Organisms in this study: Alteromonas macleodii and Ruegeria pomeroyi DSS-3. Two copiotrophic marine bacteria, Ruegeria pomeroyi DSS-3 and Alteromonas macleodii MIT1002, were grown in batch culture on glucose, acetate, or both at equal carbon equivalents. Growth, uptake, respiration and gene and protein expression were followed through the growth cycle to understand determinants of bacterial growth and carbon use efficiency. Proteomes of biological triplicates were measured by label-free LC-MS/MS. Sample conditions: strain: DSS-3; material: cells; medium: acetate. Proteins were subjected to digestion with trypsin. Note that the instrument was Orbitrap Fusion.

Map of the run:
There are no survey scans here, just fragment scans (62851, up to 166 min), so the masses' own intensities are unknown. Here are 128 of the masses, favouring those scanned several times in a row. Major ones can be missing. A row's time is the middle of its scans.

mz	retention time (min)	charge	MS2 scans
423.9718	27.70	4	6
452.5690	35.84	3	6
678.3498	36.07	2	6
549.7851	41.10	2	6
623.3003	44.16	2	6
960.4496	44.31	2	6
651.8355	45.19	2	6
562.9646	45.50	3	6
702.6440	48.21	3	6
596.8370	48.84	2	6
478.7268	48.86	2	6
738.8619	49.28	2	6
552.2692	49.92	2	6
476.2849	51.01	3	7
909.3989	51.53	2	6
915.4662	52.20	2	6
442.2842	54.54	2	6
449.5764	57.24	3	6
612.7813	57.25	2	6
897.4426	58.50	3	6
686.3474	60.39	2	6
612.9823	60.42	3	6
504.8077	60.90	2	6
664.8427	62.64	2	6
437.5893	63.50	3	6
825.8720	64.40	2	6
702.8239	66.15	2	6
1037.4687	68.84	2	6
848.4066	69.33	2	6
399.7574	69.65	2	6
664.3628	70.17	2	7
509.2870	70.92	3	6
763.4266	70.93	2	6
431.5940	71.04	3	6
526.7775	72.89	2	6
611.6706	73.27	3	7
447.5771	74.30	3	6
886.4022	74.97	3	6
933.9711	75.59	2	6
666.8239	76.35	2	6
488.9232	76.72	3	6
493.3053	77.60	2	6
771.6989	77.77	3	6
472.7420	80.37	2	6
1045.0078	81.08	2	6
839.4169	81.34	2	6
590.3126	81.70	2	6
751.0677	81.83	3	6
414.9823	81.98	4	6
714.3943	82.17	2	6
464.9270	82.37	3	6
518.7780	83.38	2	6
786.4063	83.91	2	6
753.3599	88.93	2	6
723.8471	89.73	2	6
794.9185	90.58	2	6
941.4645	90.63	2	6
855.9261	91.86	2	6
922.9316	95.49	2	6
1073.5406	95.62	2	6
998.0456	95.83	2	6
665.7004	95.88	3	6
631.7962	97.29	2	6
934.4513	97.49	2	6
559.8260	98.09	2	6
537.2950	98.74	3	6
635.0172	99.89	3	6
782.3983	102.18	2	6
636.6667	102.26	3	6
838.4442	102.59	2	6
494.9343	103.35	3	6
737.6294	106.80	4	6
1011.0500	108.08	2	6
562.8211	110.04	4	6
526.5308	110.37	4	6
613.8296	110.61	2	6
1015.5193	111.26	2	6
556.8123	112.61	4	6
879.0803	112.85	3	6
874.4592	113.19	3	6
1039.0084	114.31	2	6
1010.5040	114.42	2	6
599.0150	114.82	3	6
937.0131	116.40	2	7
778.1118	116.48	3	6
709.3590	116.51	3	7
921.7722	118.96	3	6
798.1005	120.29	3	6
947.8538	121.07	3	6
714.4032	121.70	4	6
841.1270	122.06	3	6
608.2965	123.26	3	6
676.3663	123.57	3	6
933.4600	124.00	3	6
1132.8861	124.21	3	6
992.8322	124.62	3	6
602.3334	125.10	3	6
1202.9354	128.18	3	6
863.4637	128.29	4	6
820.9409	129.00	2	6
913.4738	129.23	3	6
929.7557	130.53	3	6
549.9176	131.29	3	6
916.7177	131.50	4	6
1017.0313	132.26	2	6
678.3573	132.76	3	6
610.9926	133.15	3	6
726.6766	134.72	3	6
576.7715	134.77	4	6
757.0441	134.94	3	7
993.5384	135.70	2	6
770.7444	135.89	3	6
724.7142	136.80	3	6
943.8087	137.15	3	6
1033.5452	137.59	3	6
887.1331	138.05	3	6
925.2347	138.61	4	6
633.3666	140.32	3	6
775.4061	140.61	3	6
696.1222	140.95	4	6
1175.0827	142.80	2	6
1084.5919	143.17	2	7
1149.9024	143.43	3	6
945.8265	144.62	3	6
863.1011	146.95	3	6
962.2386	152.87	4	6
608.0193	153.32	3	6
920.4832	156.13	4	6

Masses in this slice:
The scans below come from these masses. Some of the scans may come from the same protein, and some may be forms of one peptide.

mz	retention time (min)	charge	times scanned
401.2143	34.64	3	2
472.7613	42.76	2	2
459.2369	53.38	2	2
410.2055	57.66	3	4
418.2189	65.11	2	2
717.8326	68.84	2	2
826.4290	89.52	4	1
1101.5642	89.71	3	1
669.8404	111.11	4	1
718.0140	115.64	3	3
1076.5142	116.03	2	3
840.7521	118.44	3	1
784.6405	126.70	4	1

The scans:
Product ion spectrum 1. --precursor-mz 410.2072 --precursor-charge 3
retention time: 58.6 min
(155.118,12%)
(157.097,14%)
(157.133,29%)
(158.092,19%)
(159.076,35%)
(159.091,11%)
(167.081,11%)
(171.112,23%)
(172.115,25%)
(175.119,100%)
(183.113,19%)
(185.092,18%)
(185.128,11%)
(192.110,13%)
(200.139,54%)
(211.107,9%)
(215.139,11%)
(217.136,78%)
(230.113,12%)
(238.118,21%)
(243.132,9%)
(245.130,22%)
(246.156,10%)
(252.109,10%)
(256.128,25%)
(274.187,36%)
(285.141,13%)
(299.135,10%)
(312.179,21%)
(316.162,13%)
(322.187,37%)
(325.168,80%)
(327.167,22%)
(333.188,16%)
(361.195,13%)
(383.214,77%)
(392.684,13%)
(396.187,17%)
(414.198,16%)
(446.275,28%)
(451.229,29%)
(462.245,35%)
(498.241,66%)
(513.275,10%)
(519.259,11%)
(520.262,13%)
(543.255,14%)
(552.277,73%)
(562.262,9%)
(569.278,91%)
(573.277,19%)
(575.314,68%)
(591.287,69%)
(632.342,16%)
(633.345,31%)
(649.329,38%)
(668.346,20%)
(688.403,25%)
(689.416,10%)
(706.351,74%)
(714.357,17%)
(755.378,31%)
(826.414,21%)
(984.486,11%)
Assigned peaks:
* 175.119 = y1
* 312.179 = y2
* 383.214 = y3
* 192.110 = y3 2+
* 498.241 = y4
* 569.278 = y5
* 285.141 = y5 2+
* 668.346 = y6
* 755.378 = y7
* 826.414 = y8
* 984.486 = y10
* 245.130 = b2
* 158.092 = y1-NH3
* 543.255 = b6-H2O
* 217.136 = a2
* 230.113 = internal-SAA
* 238.118 = internal-PSA-H2O
* 256.128 = internal-PSA
* 327.167 = internal-PSAA
* 414.198 = internal-PSAAS
Best hit: FPSAASVADAHR (99%)
Protein: Cell division coordinator CpoB (cpoB, Q5LNU6)

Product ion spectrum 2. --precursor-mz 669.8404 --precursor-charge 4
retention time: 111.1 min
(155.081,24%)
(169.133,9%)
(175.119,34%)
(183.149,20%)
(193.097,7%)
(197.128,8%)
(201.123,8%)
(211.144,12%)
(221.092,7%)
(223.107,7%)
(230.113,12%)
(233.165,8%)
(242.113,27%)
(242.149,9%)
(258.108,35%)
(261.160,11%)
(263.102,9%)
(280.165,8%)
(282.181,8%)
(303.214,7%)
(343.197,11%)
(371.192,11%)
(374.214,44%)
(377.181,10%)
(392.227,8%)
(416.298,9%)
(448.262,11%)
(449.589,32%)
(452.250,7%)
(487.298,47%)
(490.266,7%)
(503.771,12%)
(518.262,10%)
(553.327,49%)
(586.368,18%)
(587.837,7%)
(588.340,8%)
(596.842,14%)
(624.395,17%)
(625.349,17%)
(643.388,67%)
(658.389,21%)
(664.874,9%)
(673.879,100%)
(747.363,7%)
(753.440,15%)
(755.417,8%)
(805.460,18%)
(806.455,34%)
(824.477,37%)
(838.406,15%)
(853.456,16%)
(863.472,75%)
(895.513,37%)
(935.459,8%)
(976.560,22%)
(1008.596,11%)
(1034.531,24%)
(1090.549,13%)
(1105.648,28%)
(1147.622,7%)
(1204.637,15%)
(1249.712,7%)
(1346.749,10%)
Assigned peaks:
* 175.119 = y1
* 303.214 = y2
* 416.298 = y3
* 624.395 = y5
* 753.440 = y6
* 824.477 = y7
* 895.513 = y8
* 448.262 = y8 2+
* 1008.596 = y9
* 1105.648 = y10
* 553.327 = y10 2+
* 596.842 = y11 2+
* 1249.712 = y12
* 625.349 = y12 2+
* 1346.749 = y13
* 673.879 = y13 2+
* 449.589 = y13 3+
* 755.417 = y14 2+
* 258.108 = b3
* 371.192 = b4
* 518.262 = b5
* 747.363 = b7
* 806.455 = y7-H2O
* 587.837 = y11-H2O 2+
* 664.874 = y13-H2O 2+
* 230.113 = a3
* 343.197 = a4
* 490.266 = a5
* 155.081 = internal-PG
* 183.149 = internal-PL-CO
* 211.144 = internal-PL
* 233.165 = internal-LF-CO
* 242.113 = internal-PGS
* 261.160 = internal-LF
* 263.102 = internal-FD
* 282.181 = internal-PLA
* 377.181 = internal-FTQ
* 452.250 = internal-PGSPL
* 588.340 = y11-H2O 2+ M+1
Best hit: AADLFTQFDASYPGSPLAAEAHLKR (99%)
Protein: Cell division coordinator CpoB (cpoB, Q5LNU6)
Apparently also in the isolation window: VKAGYDFGPVLGYGVLGAAR (3+, m/z 670.70): y4 374.214, y5 487.298, y6 586.368, y7 643.388, b8 838.406, y9 863.472, b9 935.459, y10 976.560, b10 1034.531, b12 1204.637

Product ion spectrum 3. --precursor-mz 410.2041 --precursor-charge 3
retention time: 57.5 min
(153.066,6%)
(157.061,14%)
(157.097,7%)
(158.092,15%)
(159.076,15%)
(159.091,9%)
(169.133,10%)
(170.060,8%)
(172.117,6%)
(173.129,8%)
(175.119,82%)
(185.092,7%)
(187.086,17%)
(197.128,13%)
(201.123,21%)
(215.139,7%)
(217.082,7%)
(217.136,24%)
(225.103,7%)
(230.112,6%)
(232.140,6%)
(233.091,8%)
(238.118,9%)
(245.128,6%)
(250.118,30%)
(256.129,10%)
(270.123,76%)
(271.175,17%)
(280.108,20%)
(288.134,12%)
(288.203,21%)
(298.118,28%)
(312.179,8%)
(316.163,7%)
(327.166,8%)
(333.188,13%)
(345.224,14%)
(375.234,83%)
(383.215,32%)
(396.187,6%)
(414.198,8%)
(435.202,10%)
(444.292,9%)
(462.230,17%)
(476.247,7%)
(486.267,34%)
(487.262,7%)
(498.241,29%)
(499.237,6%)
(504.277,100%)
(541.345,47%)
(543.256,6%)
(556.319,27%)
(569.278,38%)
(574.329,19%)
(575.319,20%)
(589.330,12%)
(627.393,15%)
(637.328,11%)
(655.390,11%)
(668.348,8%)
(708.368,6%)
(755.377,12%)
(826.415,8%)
The same precursor as scan 1. Recurring here: that scan's y1, y2, y3, y4, y5, y6, y7 and y8.
Assigned peaks:
* 175.119 = y1
* 312.179 = y2
* 383.215 = y3
* 498.241 = y4
* 569.278 = y5
* 668.348 = y6
* 755.377 = y7
* 826.415 = y8
* 245.128 = b2
* 158.092 = y1-NH3
* 543.256 = b6-H2O
* 217.136 = a2
* 230.112 = internal-SAA
* 238.118 = internal-PSA-H2O
* 256.129 = internal-PSA
* 327.166 = internal-PSAA
* 414.198 = internal-PSAAS
Best hit: FPSAASVADAHR (90%)
Protein: Cell division coordinator CpoB (cpoB, Q5LNU6)

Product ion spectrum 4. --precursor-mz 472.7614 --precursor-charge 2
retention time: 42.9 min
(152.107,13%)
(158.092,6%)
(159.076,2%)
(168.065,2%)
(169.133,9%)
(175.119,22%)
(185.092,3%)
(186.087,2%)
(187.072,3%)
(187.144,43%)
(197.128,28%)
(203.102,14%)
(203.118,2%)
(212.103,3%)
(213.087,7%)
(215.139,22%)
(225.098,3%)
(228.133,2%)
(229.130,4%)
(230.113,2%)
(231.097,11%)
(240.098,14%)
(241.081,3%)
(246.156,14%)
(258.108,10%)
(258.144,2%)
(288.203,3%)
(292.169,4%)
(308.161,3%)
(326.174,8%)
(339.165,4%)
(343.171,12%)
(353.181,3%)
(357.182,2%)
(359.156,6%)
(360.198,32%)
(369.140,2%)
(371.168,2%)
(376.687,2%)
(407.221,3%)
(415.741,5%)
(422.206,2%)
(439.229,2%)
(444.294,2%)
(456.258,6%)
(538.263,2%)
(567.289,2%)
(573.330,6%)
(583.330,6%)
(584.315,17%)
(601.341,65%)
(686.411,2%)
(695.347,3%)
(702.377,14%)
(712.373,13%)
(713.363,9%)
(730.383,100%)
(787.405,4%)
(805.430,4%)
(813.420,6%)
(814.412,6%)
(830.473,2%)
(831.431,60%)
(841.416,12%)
Assigned peaks:
* 175.119 = y1
* 246.156 = y2
* 360.198 = y3
* 601.341 = y5
* 730.383 = y6
* 831.431 = y7
* 215.139 = b2
* 158.092 = y1-NH3
* 229.130 = y2-NH3
* 343.171 = y3-NH3
* 456.258 = y4-NH3
* 584.315 = y5-NH3
* 712.373 = y6-H2O
* 713.363 = y6-NH3
* 357.182 = y6-NH3 2+
* 813.420 = y7-H2O
* 814.412 = y7-NH3
* 197.128 = b2-H2O
* 326.174 = b3-H2O
* 187.144 = a2
* 186.087 = internal-NA
* 203.102 = internal-TE-CO
* 213.087 = internal-TE-H2O
* 228.133 = internal-LN
* 230.113 = internal-EQ-CO
* 231.097 = internal-TE
* 240.098 = internal-EQ-H2O
* 258.108 = internal-EQ
* 359.156 = internal-TEQ
Best hit: LTEQLNAR (99%)
Protein: Cell division coordinator CpoB (cpoB, Q5LNU6)

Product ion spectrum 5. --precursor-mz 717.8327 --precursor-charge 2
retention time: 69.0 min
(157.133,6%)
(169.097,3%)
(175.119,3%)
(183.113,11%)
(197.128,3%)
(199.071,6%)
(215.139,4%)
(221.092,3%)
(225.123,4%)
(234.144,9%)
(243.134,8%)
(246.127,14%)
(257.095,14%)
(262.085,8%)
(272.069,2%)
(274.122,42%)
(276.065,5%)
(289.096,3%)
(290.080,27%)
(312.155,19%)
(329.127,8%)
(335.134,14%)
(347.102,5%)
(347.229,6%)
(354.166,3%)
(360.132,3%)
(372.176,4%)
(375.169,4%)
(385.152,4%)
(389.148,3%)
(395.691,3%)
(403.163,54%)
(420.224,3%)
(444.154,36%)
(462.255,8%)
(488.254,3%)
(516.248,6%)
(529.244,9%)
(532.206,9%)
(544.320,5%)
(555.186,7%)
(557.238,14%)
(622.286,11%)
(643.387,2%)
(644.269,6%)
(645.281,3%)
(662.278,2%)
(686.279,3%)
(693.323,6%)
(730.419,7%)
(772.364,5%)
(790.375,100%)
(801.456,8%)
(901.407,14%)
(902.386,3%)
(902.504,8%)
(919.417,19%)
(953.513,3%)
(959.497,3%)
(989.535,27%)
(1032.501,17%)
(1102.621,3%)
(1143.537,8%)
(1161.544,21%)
Assigned peaks:
* 234.144 = y2
* 347.229 = y3
* 462.255 = y4
* 622.286 = y5
* 693.323 = y6
* 790.375 = y7
* 395.691 = y7 2+
* 919.417 = y8
* 1032.501 = y9
* 1161.544 = y10
* 274.122 = b2
* 403.163 = b3
* 516.248 = b4
* 772.364 = y7-H2O
* 901.407 = y8-H2O
* 902.386 = y8-NH3
* 1143.537 = y10-H2O
* 385.152 = b3-H2O
* 246.127 = a2
* 375.169 = a3
* 488.254 = a4
* 169.097 = internal-PA
* 215.139 = internal-EL-CO
* 225.123 = internal-EL-H2O
* 243.134 = internal-EL
* 262.085 = internal-C[Carbamidomethyl]E-CO
* 272.069 = internal-C[Carbamidomethyl]E-H2O
* 276.065 = internal-C[Carbamidomethyl]D
* 290.080 = internal-C[Carbamidomethyl]E
* 329.127 = internal-PAC[Carbamidomethyl]
* 347.102 = internal-AC[Carbamidomethyl]D
* 354.166 = internal-ELE-H2O
* 372.176 = internal-ELE
* 389.148 = internal-C[Carbamidomethyl]DI
* 444.154 = internal-PAC[Carbamidomethyl]D
* 532.206 = internal-C[Carbamidomethyl]ELE
* 557.238 = internal-PAC[Carbamidomethyl]DI
* 644.269 = internal-PAC[Carbamidomethyl]DIS
Best hit: LC[Carbamidomethyl]ELEPAC[Carbamidomethyl]DISK (99%)
Protein: Cell division coordinator CpoB (cpoB, Q5LNU6)

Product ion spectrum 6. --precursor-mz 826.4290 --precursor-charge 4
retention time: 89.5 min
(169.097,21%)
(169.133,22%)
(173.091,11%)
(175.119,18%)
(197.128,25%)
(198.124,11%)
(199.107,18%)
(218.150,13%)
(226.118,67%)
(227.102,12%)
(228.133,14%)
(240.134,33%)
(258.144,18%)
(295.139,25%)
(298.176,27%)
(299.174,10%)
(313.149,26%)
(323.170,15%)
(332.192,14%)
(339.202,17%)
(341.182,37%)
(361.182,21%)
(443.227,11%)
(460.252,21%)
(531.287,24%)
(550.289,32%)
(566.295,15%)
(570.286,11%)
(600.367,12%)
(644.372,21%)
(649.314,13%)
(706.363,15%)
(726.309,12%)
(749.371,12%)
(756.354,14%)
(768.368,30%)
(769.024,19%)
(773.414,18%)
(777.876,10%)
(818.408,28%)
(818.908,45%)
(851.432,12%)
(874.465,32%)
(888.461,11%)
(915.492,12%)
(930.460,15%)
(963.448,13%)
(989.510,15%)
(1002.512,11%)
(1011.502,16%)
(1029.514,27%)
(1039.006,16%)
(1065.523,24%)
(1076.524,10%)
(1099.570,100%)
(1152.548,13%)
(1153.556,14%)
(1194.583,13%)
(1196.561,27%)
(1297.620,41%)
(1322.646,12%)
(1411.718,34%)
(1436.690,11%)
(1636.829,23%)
Assigned peaks:
* 175.119 = y1
* 361.182 = y3
* 460.252 = y4
* 531.287 = y5
* 644.372 = y6
* 773.414 = y7
* 874.465 = y8
* 1002.512 = y9
* 1099.570 = y10
* 550.289 = y10 2+
* 1411.718 = y13
* 706.363 = y13 2+
* 1636.829 = y15
* 818.908 = y15 2+
* 930.460 = b10
* 1029.514 = b11
* 443.227 = y4-NH3
* 1297.620 = y12-NH3
* 649.314 = y12-NH3 2+
* 570.286 = b6-H2O
* 1011.502 = b11-H2O
* 169.097 = internal-PA
* 169.133 = internal-VP-CO
* 173.091 = internal-AT
* 197.128 = internal-VP
* 198.124 = internal-PQ-CO
* 199.107 = internal-TP
* 226.118 = internal-PQ
* 228.133 = internal-LGG
* 240.134 = internal-PAA
* 295.139 = internal-QPS-H2O
* 298.176 = internal-PVT
* 313.149 = internal-QPS
* 323.170 = internal-PQP
* 341.182 = internal-TPAA
* 566.295 = internal-PAATPQ
Best hit: LSQGTTLGGDVPVTPAATPQPSQPQTELAVGER (90%)
Protein: Cell division coordinator CpoB (cpoB, Q5LNU6)

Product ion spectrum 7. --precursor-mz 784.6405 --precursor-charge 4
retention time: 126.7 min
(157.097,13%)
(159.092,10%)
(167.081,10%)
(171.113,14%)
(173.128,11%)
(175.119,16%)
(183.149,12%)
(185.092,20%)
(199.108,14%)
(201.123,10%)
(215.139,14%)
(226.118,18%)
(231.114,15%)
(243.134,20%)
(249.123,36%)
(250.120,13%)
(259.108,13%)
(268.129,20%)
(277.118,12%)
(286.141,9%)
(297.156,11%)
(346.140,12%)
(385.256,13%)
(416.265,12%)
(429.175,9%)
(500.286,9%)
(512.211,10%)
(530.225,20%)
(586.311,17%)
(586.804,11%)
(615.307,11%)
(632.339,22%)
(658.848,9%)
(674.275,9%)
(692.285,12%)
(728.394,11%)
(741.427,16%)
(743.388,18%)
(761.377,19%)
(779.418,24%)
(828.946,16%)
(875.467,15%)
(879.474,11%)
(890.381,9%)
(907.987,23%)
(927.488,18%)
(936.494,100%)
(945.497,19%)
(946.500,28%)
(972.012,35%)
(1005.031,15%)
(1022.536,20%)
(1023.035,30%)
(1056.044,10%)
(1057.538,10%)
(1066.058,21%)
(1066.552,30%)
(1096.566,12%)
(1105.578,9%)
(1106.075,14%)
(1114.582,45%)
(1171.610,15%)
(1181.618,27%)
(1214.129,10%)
Assigned peaks:
* 175.119 = y1
* 416.265 = y3
* 632.339 = y5
* 761.377 = y6
* 945.497 = y8
* 779.418 = y13 2+
* 828.946 = y14 2+
* 879.474 = y15 2+
* 907.987 = y16 2+
* 936.494 = y17 2+
* 972.012 = y18 2+
* 1022.536 = y19 2+
* 1066.058 = y20 2+
* 1114.582 = y21 2+
* 743.388 = y21 3+
* 277.118 = b2
* 615.307 = y5-NH3
* 927.488 = y8-H2O
* 1057.538 = y20-NH3 2+
* 1105.578 = y21-H2O 2+
* 1106.075 = y21-NH3 2+
* 259.108 = b2-H2O
* 346.140 = b3-H2O
* 692.285 = b7-H2O
* 890.381 = b9-H2O
* 249.123 = a2
* 157.097 = internal-SP-CO
* 167.081 = internal-SP-H2O
* 171.113 = internal-PT-CO
* 173.128 = internal-TV-CO
* 185.092 = internal-SP
* 199.108 = internal-PT
* 201.123 = internal-TV
* 268.129 = internal-SPT-H2O
* 286.141 = internal-SPT
* 1023.035 = y19 2+ M+1
* 1066.552 = y20 2+ M+1
Best hit: EFSTTGSPTPSTAGGTVLERVDAIESELQR (99%)
Protein: Cell division coordinator CpoB (cpoB, Q5LNU6)
Apparently also in the isolation window: LETPDGRLDLAPQAFLDDLPR (3+, m/z 784.74): b2 243.134, y3 385.256, y4 500.286, y6 728.394, y7 875.467, y8 946.500, y10 1171.610, b11 1181.618

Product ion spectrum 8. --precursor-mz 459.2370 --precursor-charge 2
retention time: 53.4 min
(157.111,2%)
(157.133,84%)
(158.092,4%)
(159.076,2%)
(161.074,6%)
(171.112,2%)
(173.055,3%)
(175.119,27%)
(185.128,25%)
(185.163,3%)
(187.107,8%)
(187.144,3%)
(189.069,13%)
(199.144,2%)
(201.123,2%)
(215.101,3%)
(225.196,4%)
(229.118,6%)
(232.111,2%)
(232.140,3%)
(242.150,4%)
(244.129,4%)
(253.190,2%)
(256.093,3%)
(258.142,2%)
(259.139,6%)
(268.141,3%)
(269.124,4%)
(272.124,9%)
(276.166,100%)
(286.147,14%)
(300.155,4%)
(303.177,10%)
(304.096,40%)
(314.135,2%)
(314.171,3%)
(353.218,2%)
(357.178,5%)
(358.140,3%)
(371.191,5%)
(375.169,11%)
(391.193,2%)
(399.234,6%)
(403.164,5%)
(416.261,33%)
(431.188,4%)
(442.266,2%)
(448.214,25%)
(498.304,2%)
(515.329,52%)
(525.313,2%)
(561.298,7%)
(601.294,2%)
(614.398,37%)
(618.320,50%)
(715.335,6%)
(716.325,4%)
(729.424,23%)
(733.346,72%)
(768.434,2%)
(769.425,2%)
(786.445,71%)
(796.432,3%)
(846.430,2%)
Assigned peaks:
* 175.119 = y1
* 276.166 = y2
* 391.193 = y3
* 448.214 = y4
* 561.298 = y5
* 618.320 = y6
* 733.346 = y7
* 846.430 = y8
* 185.128 = b2
* 300.155 = b3
* 357.178 = b4
* 158.092 = y1-NH3
* 259.139 = y2-NH3
* 431.188 = y4-NH3
* 601.294 = y6-NH3
* 715.335 = y7-H2O
* 716.325 = y7-NH3
* 157.133 = a2
* 171.112 = internal-GL
* 173.055 = internal-DG
* 201.123 = internal-LD-CO
* 229.118 = internal-LD
Best hit: ALDGLGDTR (99%)
Protein: Cell division coordinator CpoB (cpoB, Q5LNU6)

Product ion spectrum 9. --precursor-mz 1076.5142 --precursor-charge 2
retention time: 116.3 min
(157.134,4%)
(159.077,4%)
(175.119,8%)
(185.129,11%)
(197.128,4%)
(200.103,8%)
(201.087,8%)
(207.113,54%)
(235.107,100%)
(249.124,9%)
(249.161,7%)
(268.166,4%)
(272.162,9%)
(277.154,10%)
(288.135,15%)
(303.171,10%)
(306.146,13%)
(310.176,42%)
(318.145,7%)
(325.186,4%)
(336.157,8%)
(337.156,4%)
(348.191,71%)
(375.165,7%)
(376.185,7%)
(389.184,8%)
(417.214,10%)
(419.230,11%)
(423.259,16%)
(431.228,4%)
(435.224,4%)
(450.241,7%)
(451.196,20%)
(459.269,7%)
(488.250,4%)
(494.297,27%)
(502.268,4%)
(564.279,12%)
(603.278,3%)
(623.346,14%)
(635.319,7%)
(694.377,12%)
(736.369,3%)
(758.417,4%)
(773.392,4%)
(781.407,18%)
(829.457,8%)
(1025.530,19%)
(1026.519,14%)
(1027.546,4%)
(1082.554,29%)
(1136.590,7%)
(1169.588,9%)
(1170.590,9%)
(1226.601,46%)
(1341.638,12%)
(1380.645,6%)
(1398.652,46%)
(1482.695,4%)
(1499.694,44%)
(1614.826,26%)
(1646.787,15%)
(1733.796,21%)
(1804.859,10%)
Assigned peaks:
* 310.176 = y2
* 423.259 = y3
* 494.297 = y4
* 623.346 = y5
* 694.377 = y6
* 781.407 = y7
* 1025.530 = y9
* 1082.554 = y10
* 1169.588 = y11
* 1226.601 = y12
* 1341.638 = y13
* 1398.652 = y14
* 1499.694 = y15
* 1646.787 = y16
* 1733.796 = y17
* 1804.859 = y18
* 235.107 = b2
* 348.191 = b3
* 419.230 = b4
* 1380.645 = y14-H2O
* 1482.695 = y15-NH3
* 488.250 = b5-H2O
* 635.319 = b6-H2O
* 736.369 = b7-H2O
* 207.113 = a2
* 157.134 = internal-LA-CO
* 159.077 = internal-AS
* 185.129 = internal-LA
* 201.087 = internal-AE
* 249.124 = internal-FT
* 249.161 = internal-YL-CO
* 272.162 = internal-LAS
* 277.154 = internal-YL
* 288.135 = internal-ASF-H2O
* 306.146 = internal-ASF
* 318.145 = internal-SFT-H2O
* 336.157 = internal-SFT
* 389.184 = internal-SGPF
* 435.224 = internal-YLAS
* 603.278 = internal-PFSAEA
* 1170.590 = y11 M+1
Best hit: AYLASFTGDGSGPFSAEALYK (99%)
Protein: Cell division coordinator CpoB (cpoB, Q5LNU6)

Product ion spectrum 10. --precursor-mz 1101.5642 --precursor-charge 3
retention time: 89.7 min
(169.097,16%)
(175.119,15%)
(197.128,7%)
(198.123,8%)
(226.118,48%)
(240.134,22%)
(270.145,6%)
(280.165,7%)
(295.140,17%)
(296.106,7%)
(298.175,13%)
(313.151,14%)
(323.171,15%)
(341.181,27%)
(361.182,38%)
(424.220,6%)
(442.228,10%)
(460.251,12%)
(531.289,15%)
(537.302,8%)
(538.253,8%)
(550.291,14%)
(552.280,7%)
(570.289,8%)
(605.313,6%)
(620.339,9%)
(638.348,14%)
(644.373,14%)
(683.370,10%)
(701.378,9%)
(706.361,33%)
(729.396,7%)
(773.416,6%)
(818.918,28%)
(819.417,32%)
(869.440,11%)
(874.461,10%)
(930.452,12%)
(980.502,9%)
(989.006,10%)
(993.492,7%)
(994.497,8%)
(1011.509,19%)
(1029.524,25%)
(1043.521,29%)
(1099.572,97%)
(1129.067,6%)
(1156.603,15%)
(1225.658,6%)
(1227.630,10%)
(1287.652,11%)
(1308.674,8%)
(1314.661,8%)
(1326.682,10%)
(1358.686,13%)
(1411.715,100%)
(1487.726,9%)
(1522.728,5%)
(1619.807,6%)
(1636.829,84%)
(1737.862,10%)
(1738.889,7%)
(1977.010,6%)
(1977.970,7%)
The same neutral mass as scan 6, in a different charge state and at about the same time. Recurring here: scan 6's y7, y8, y10, y10 2+, y13, y13 2+, y15 and y15 2+.
Assigned peaks:
* 175.119 = y1
* 361.182 = y3
* 460.251 = y4
* 531.289 = y5
* 644.373 = y6
* 773.416 = y7
* 874.461 = y8
* 1099.572 = y10
* 550.291 = y10 2+
* 1227.630 = y11
* 1314.661 = y12
* 1411.715 = y13
* 706.361 = y13 2+
* 1636.829 = y15
* 818.918 = y15 2+
* 1737.862 = y16
* 869.440 = y16 2+
* 1977.010 = y19
* 989.006 = y19 2+
* 701.378 = b7
* 930.452 = b10
* 1029.524 = b11
* 1326.682 = b14
* 605.313 = y11-H2O 2+
* 1619.807 = y15-NH3
* 1129.067 = y22-NH3 2+
* 570.289 = b6-H2O
* 683.370 = b7-H2O
* 1011.509 = b11-H2O
* 1308.674 = b14-H2O
* 169.097 = internal-PA
* 197.128 = internal-VP
* 198.123 = internal-PQ-CO
* 226.118 = internal-PQ
* 240.134 = internal-PAA
* 270.145 = internal-TPA
* 280.165 = internal-PVT-H2O
* 295.140 = internal-QPS-H2O
* 298.175 = internal-PVT
* 313.151 = internal-QPS
* 323.171 = internal-PQP
* 341.181 = internal-TPAA
* 424.220 = internal-TPQP
* 537.302 = internal-PVTPAA
* 819.417 = y15 2+ M+1
Best hit: LSQGTTLGGDVPVTPAATPQPSQPQTELAVGER (99%)
Protein: Cell division coordinator CpoB (cpoB, Q5LNU6)
Apparently also in the isolation window: C[Carbamidomethyl]YDNYEAMIGQEGQQGLAR (2+, m/z 1101.98): y7 729.396, y10 1043.521, y11 1156.603, y12 1287.652, y13 1358.686, y14 1487.726

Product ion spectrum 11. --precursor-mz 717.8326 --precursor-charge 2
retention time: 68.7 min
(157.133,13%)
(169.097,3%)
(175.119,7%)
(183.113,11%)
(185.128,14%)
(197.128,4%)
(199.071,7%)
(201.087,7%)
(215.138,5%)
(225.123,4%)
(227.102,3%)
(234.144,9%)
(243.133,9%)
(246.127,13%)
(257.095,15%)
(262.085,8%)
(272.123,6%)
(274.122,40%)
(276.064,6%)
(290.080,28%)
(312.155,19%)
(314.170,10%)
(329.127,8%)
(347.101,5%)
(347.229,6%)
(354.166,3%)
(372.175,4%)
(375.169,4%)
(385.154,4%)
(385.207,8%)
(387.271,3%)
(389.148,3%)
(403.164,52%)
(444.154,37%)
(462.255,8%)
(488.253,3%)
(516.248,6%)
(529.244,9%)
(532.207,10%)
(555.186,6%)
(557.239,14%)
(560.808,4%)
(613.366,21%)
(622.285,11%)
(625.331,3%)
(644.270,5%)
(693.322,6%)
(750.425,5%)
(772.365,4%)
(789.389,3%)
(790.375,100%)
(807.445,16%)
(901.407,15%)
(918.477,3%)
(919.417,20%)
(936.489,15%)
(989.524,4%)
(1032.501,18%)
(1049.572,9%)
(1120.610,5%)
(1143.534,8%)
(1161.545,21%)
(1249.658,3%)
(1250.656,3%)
The same precursor as scan 5 and at about the same time. Shared peaks include that scan's y3, y4, y5, y6, y7, y8, y9 and y10.
Assigned peaks:
* 234.144 = y2
* 347.229 = y3
* 462.255 = y4
* 622.285 = y5
* 693.322 = y6
* 790.375 = y7
* 919.417 = y8
* 1032.501 = y9
* 1161.545 = y10
* 274.122 = b2
* 403.164 = b3
* 516.248 = b4
* 772.365 = y7-H2O
* 901.407 = y8-H2O
* 1143.534 = y10-H2O
* 385.154 = b3-H2O
* 246.127 = a2
* 375.169 = a3
* 488.253 = a4
* 169.097 = internal-PA
* 215.138 = internal-EL-CO
* 225.123 = internal-EL-H2O
* 227.102 = internal-EP
* 243.133 = internal-EL
* 262.085 = internal-C[Carbamidomethyl]E-CO
* 276.064 = internal-C[Carbamidomethyl]D
* 290.080 = internal-C[Carbamidomethyl]E
* 329.127 = internal-PAC[Carbamidomethyl]
* 347.101 = internal-AC[Carbamidomethyl]D
* 354.166 = internal-ELE-H2O
* 372.175 = internal-ELE
* 389.148 = internal-C[Carbamidomethyl]DI
* 444.154 = internal-PAC[Carbamidomethyl]D
* 532.207 = internal-C[Carbamidomethyl]ELE
* 557.239 = internal-PAC[Carbamidomethyl]DI
* 644.270 = internal-PAC[Carbamidomethyl]DIS
Best hit: LC[Carbamidomethyl]ELEPAC[Carbamidomethyl]DISK (99%)
Protein: Cell division coordinator CpoB (cpoB, Q5LNU6)

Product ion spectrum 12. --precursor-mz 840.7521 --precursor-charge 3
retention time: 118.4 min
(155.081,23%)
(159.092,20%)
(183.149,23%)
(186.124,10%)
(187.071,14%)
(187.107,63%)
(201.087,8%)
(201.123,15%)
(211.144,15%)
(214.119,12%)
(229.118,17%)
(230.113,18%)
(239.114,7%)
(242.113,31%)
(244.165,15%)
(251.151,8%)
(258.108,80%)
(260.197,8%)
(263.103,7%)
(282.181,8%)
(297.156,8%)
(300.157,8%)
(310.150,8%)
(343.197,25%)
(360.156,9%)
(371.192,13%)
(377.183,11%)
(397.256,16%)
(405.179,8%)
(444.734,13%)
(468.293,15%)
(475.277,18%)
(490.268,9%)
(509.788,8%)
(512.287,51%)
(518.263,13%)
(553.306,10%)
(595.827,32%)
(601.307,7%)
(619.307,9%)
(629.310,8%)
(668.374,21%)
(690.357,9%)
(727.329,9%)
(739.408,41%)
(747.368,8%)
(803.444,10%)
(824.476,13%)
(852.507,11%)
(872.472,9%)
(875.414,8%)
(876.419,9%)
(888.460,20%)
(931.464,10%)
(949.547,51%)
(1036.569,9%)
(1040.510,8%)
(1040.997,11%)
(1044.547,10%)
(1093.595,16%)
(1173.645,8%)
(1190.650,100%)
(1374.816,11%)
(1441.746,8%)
Compared with scan 2, the neutral mass is about 156.10 Da lighter. Recurring here: that scan's b3, b4, b5 and b7. Moved by the same mass: that scan's y3 to 260.197 (y2 here), y5 to 468.293 (y4 here), y7 to 668.374 (y6 here), y8 to 739.408 (y7 here), y10 to 949.547 (y9 here).
Assigned peaks:
* 260.197 = y2
* 397.256 = y3
* 468.293 = y4
* 668.374 = y6
* 739.408 = y7
* 949.547 = y9
* 475.277 = y9 2+
* 1036.569 = y10
* 1093.595 = y11
* 1190.650 = y12
* 595.827 = y12 2+
* 258.108 = b3
* 371.192 = b4
* 518.263 = b5
* 619.307 = b6
* 747.368 = b7
* 509.788 = y10-H2O 2+
* 876.419 = b8-H2O
* 230.113 = a3
* 343.197 = a4
* 490.268 = a5
* 155.081 = internal-PG
* 183.149 = internal-PL-CO
* 187.071 = internal-AD
* 201.087 = internal-AE
* 201.123 = internal-DL-CO
* 211.144 = internal-PL
* 229.118 = internal-DL
* 242.113 = internal-PGS
* 251.151 = internal-HL
* 263.103 = internal-FD
* 282.181 = internal-PLA
* 300.157 = internal-ADL
* 377.183 = internal-FTQ
* 405.179 = internal-SYPG
Best hit: AADLFTQFDASYPGSPLAAEAHLK (99%)
Protein: Cell division coordinator CpoB (cpoB, Q5LNU6)

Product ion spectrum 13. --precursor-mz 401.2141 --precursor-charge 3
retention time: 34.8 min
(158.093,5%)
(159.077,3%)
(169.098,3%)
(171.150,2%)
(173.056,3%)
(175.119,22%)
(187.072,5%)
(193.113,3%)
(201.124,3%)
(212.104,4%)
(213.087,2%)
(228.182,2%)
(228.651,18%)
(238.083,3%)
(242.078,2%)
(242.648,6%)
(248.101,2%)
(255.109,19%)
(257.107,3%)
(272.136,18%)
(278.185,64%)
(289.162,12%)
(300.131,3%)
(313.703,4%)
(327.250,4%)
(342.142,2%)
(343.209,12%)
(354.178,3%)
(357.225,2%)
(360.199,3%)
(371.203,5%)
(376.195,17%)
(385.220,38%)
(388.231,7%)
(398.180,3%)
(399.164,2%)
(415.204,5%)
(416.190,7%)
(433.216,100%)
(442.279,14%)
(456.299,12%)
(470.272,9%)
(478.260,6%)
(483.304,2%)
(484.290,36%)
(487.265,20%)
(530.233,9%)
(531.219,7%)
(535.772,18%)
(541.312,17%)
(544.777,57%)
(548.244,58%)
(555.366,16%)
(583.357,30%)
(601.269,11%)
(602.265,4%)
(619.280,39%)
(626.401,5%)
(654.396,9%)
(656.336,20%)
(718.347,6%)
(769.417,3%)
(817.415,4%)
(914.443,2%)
Assigned peaks:
* 175.119 = y1
* 289.162 = y2
* 376.195 = y3
* 433.216 = y4
* 548.244 = y5
* 619.280 = y6
* 718.347 = y7
* 817.415 = y8
* 487.265 = y9 2+
* 544.777 = y10 2+
* 385.220 = b3
* 193.113 = b3 2+
* 484.290 = b4
* 242.648 = b4 2+
* 583.357 = b5
* 654.396 = b6
* 769.417 = b7
* 158.093 = y1-NH3
* 272.136 = y2-NH3
* 415.204 = y4-H2O
* 416.190 = y4-NH3
* 530.233 = y5-H2O
* 531.219 = y5-NH3
* 601.269 = y6-H2O
* 478.260 = y9-H2O 2+
* 535.772 = y10-H2O 2+
* 201.124 = a2
* 357.225 = a3
* 555.366 = a5
* 626.401 = a6
* 159.077 = internal-AD-CO
* 173.056 = internal-DG
* 187.072 = internal-AD
* 371.203 = internal-DRV
* 470.272 = internal-DRVV
Best hit: IDRVVADGSNR (99%)
Protein: Cell division coordinator CpoB (cpoB, Q5LNU6)

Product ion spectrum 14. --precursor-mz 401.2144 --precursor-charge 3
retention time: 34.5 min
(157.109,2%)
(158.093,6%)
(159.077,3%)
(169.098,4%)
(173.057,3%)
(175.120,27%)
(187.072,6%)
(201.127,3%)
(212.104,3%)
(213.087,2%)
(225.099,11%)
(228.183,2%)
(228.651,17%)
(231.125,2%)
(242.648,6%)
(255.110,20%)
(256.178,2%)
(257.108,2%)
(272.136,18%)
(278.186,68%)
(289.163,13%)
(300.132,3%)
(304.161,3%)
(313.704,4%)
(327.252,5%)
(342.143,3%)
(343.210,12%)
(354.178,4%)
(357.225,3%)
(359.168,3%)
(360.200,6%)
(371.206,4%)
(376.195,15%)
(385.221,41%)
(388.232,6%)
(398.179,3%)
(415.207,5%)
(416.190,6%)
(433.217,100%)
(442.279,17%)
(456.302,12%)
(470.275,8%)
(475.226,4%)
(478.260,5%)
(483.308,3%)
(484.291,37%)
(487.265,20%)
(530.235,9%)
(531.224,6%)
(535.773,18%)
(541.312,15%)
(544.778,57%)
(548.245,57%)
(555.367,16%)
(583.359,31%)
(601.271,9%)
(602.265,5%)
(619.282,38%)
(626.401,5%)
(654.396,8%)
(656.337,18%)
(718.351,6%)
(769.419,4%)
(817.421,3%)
Same precursor as scan 13 and at about the same time. Shared peaks include scan 13's y3, y4, y5, y6, y7, y8, y9 2+ and y10 2+.
Assigned peaks:
* 175.120 = y1
* 289.163 = y2
* 376.195 = y3
* 433.217 = y4
* 548.245 = y5
* 619.282 = y6
* 718.351 = y7
* 817.421 = y8
* 487.265 = y9 2+
* 544.778 = y10 2+
* 385.221 = b3
* 484.291 = b4
* 242.648 = b4 2+
* 583.359 = b5
* 654.396 = b6
* 769.419 = b7
* 157.109 = y1-H2O
* 158.093 = y1-NH3
* 272.136 = y2-NH3
* 359.168 = y3-NH3
* 415.207 = y4-H2O
* 416.190 = y4-NH3
* 530.235 = y5-H2O
* 531.224 = y5-NH3
* 601.271 = y6-H2O
* 478.260 = y9-H2O 2+
* 535.773 = y10-H2O 2+
* 201.127 = a2
* 357.225 = a3
* 555.367 = a5
* 626.401 = a6
* 159.077 = internal-AD-CO
* 173.057 = internal-DG
* 187.072 = internal-AD
* 228.183 = internal-RV-CO
* 256.178 = internal-RV
* 371.206 = internal-DRV
* 470.275 = internal-DRVV
Best hit: IDRVVADGSNR (99%)
Protein: Cell division coordinator CpoB (cpoB, Q5LNU6)

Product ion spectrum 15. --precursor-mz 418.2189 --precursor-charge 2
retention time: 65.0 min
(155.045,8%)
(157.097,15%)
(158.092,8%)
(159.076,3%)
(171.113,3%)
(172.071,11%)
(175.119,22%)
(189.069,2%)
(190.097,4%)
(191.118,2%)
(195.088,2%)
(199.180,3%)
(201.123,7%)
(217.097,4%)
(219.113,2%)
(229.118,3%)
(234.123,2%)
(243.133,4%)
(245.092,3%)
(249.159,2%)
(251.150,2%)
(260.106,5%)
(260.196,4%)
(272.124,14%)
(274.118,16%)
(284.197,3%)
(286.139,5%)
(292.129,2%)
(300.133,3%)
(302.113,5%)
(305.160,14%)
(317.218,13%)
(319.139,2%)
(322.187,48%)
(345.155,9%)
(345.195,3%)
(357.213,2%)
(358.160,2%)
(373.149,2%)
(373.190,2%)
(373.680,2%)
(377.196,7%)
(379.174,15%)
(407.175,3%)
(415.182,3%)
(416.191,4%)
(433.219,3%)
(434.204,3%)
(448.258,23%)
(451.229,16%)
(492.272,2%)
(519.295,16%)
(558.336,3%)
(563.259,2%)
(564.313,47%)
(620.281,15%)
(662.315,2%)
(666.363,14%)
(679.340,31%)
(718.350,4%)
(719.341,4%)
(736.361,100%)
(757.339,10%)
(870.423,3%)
Assigned peaks:
* 175.119 = y1
* 322.187 = y2
* 451.229 = y3
* 564.313 = y4
* 679.340 = y5
* 736.361 = y6
* 157.097 = b2
* 272.124 = b3
* 158.092 = y1-NH3
* 305.160 = y2-NH3
* 433.219 = y3-H2O
* 434.204 = y3-NH3
* 662.315 = y5-NH3
* 718.350 = y6-H2O
* 719.341 = y6-NH3
* 201.123 = internal-DL-CO
* 229.118 = internal-DL
* 243.133 = internal-LE
* 286.139 = internal-GDL
* 358.160 = internal-DLE
* 415.182 = internal-GDLE
Best hit: VGDLEFR (99%)
Protein: Cell division coordinator CpoB (cpoB, Q5LNU6)
Apparently also in the isolation window: GNFAMGIK (2+, m/z 419.22): b2 172.071, y2 260.196, y3 317.218, b3 319.139, y4 448.258, y5 519.295, y6 666.363

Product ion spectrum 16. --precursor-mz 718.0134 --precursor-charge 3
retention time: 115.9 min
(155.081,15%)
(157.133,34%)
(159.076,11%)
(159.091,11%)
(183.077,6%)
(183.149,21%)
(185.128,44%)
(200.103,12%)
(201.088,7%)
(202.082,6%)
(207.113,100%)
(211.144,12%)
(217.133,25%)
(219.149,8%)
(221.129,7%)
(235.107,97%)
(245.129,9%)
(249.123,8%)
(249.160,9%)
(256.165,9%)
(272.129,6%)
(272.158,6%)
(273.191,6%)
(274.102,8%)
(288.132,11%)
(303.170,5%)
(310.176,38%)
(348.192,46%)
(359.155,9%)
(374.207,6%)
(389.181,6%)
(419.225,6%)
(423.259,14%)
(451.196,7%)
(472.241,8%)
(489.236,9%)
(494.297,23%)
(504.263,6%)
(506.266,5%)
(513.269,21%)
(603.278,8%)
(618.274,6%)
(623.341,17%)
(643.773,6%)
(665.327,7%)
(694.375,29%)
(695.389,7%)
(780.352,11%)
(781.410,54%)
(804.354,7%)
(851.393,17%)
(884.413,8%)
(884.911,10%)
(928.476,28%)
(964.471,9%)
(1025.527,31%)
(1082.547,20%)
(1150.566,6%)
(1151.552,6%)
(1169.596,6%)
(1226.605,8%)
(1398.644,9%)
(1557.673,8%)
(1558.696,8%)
Same neutral mass as scan 9, at another charge and at about the same time. Recurring here: scan 9's y4, y5, y6, y7, y9, y10, y12 and y14.
Assigned peaks:
* 310.176 = y2
* 423.259 = y3
* 494.297 = y4
* 623.341 = y5
* 694.375 = y6
* 781.410 = y7
* 928.476 = y8
* 1025.527 = y9
* 513.269 = y9 2+
* 1082.547 = y10
* 1226.605 = y12
* 1398.644 = y14
* 235.107 = b2
* 348.192 = b3
* 419.225 = b4
* 506.266 = b5
* 303.170 = y5-H2O 2+
* 504.263 = y9-H2O 2+
* 207.113 = a2
* 155.081 = internal-GP
* 159.076 = internal-AS
* 183.077 = internal-AE-H2O
* 201.088 = internal-AE
* 202.082 = internal-GSG
* 217.133 = internal-PF-CO
* 221.129 = internal-FT-CO
* 245.129 = internal-PF
* 249.123 = internal-FT
* 272.158 = internal-LAS
* 274.102 = internal-TGD
* 359.155 = internal-SAEA
* 389.181 = internal-SGPF
* 603.278 = internal-PFSAEA
Best hit: AYLASFTGDGSGPFSAEALYK (99%)
Protein: Cell division coordinator CpoB (cpoB, Q5LNU6)
Apparently also in the isolation window: ALAQPIYDEWLADMDSKGK (3+, m/z 717.69): b2 185.128, b3 256.165, y6 665.327, y7 780.352, y8 851.393, y9 964.471

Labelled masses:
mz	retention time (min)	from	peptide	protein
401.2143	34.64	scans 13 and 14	IDRVVADGSNR	cpoB
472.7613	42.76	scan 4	LTEQLNAR	cpoB
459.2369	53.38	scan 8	ALDGLGDTR	cpoB
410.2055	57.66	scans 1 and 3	FPSAASVADAHR	cpoB
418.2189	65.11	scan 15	VGDLEFR	cpoB
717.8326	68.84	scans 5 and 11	LC[Carbamidomethyl]ELEPAC[Carbamidomethyl]DISK	cpoB
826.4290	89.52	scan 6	LSQGTTLGGDVPVTPAATPQPSQPQTELAVGER	cpoB
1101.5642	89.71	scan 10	LSQGTTLGGDVPVTPAATPQPSQPQTELAVGER	cpoB
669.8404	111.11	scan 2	AADLFTQFDASYPGSPLAAEAHLKR	cpoB
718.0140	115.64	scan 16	AYLASFTGDGSGPFSAEALYK	cpoB
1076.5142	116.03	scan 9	AYLASFTGDGSGPFSAEALYK	cpoB
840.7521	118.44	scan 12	AADLFTQFDASYPGSPLAAEAHLK	cpoB
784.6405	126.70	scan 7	EFSTTGSPTPSTAGGTVLERVDAIESELQR	cpoB

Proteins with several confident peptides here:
- Scans 1, 2, 3, 4, 5, 6, 7, 8, 9, 10, 11, 12, 13, 14, 15 and 16: 11 peptides of Cell division coordinator CpoB (cpoB, Q5LNU6). These scans cover residues 46-75, 79-149, 167-191, 194-202, 207-227 and 252-263 of its 271 residues.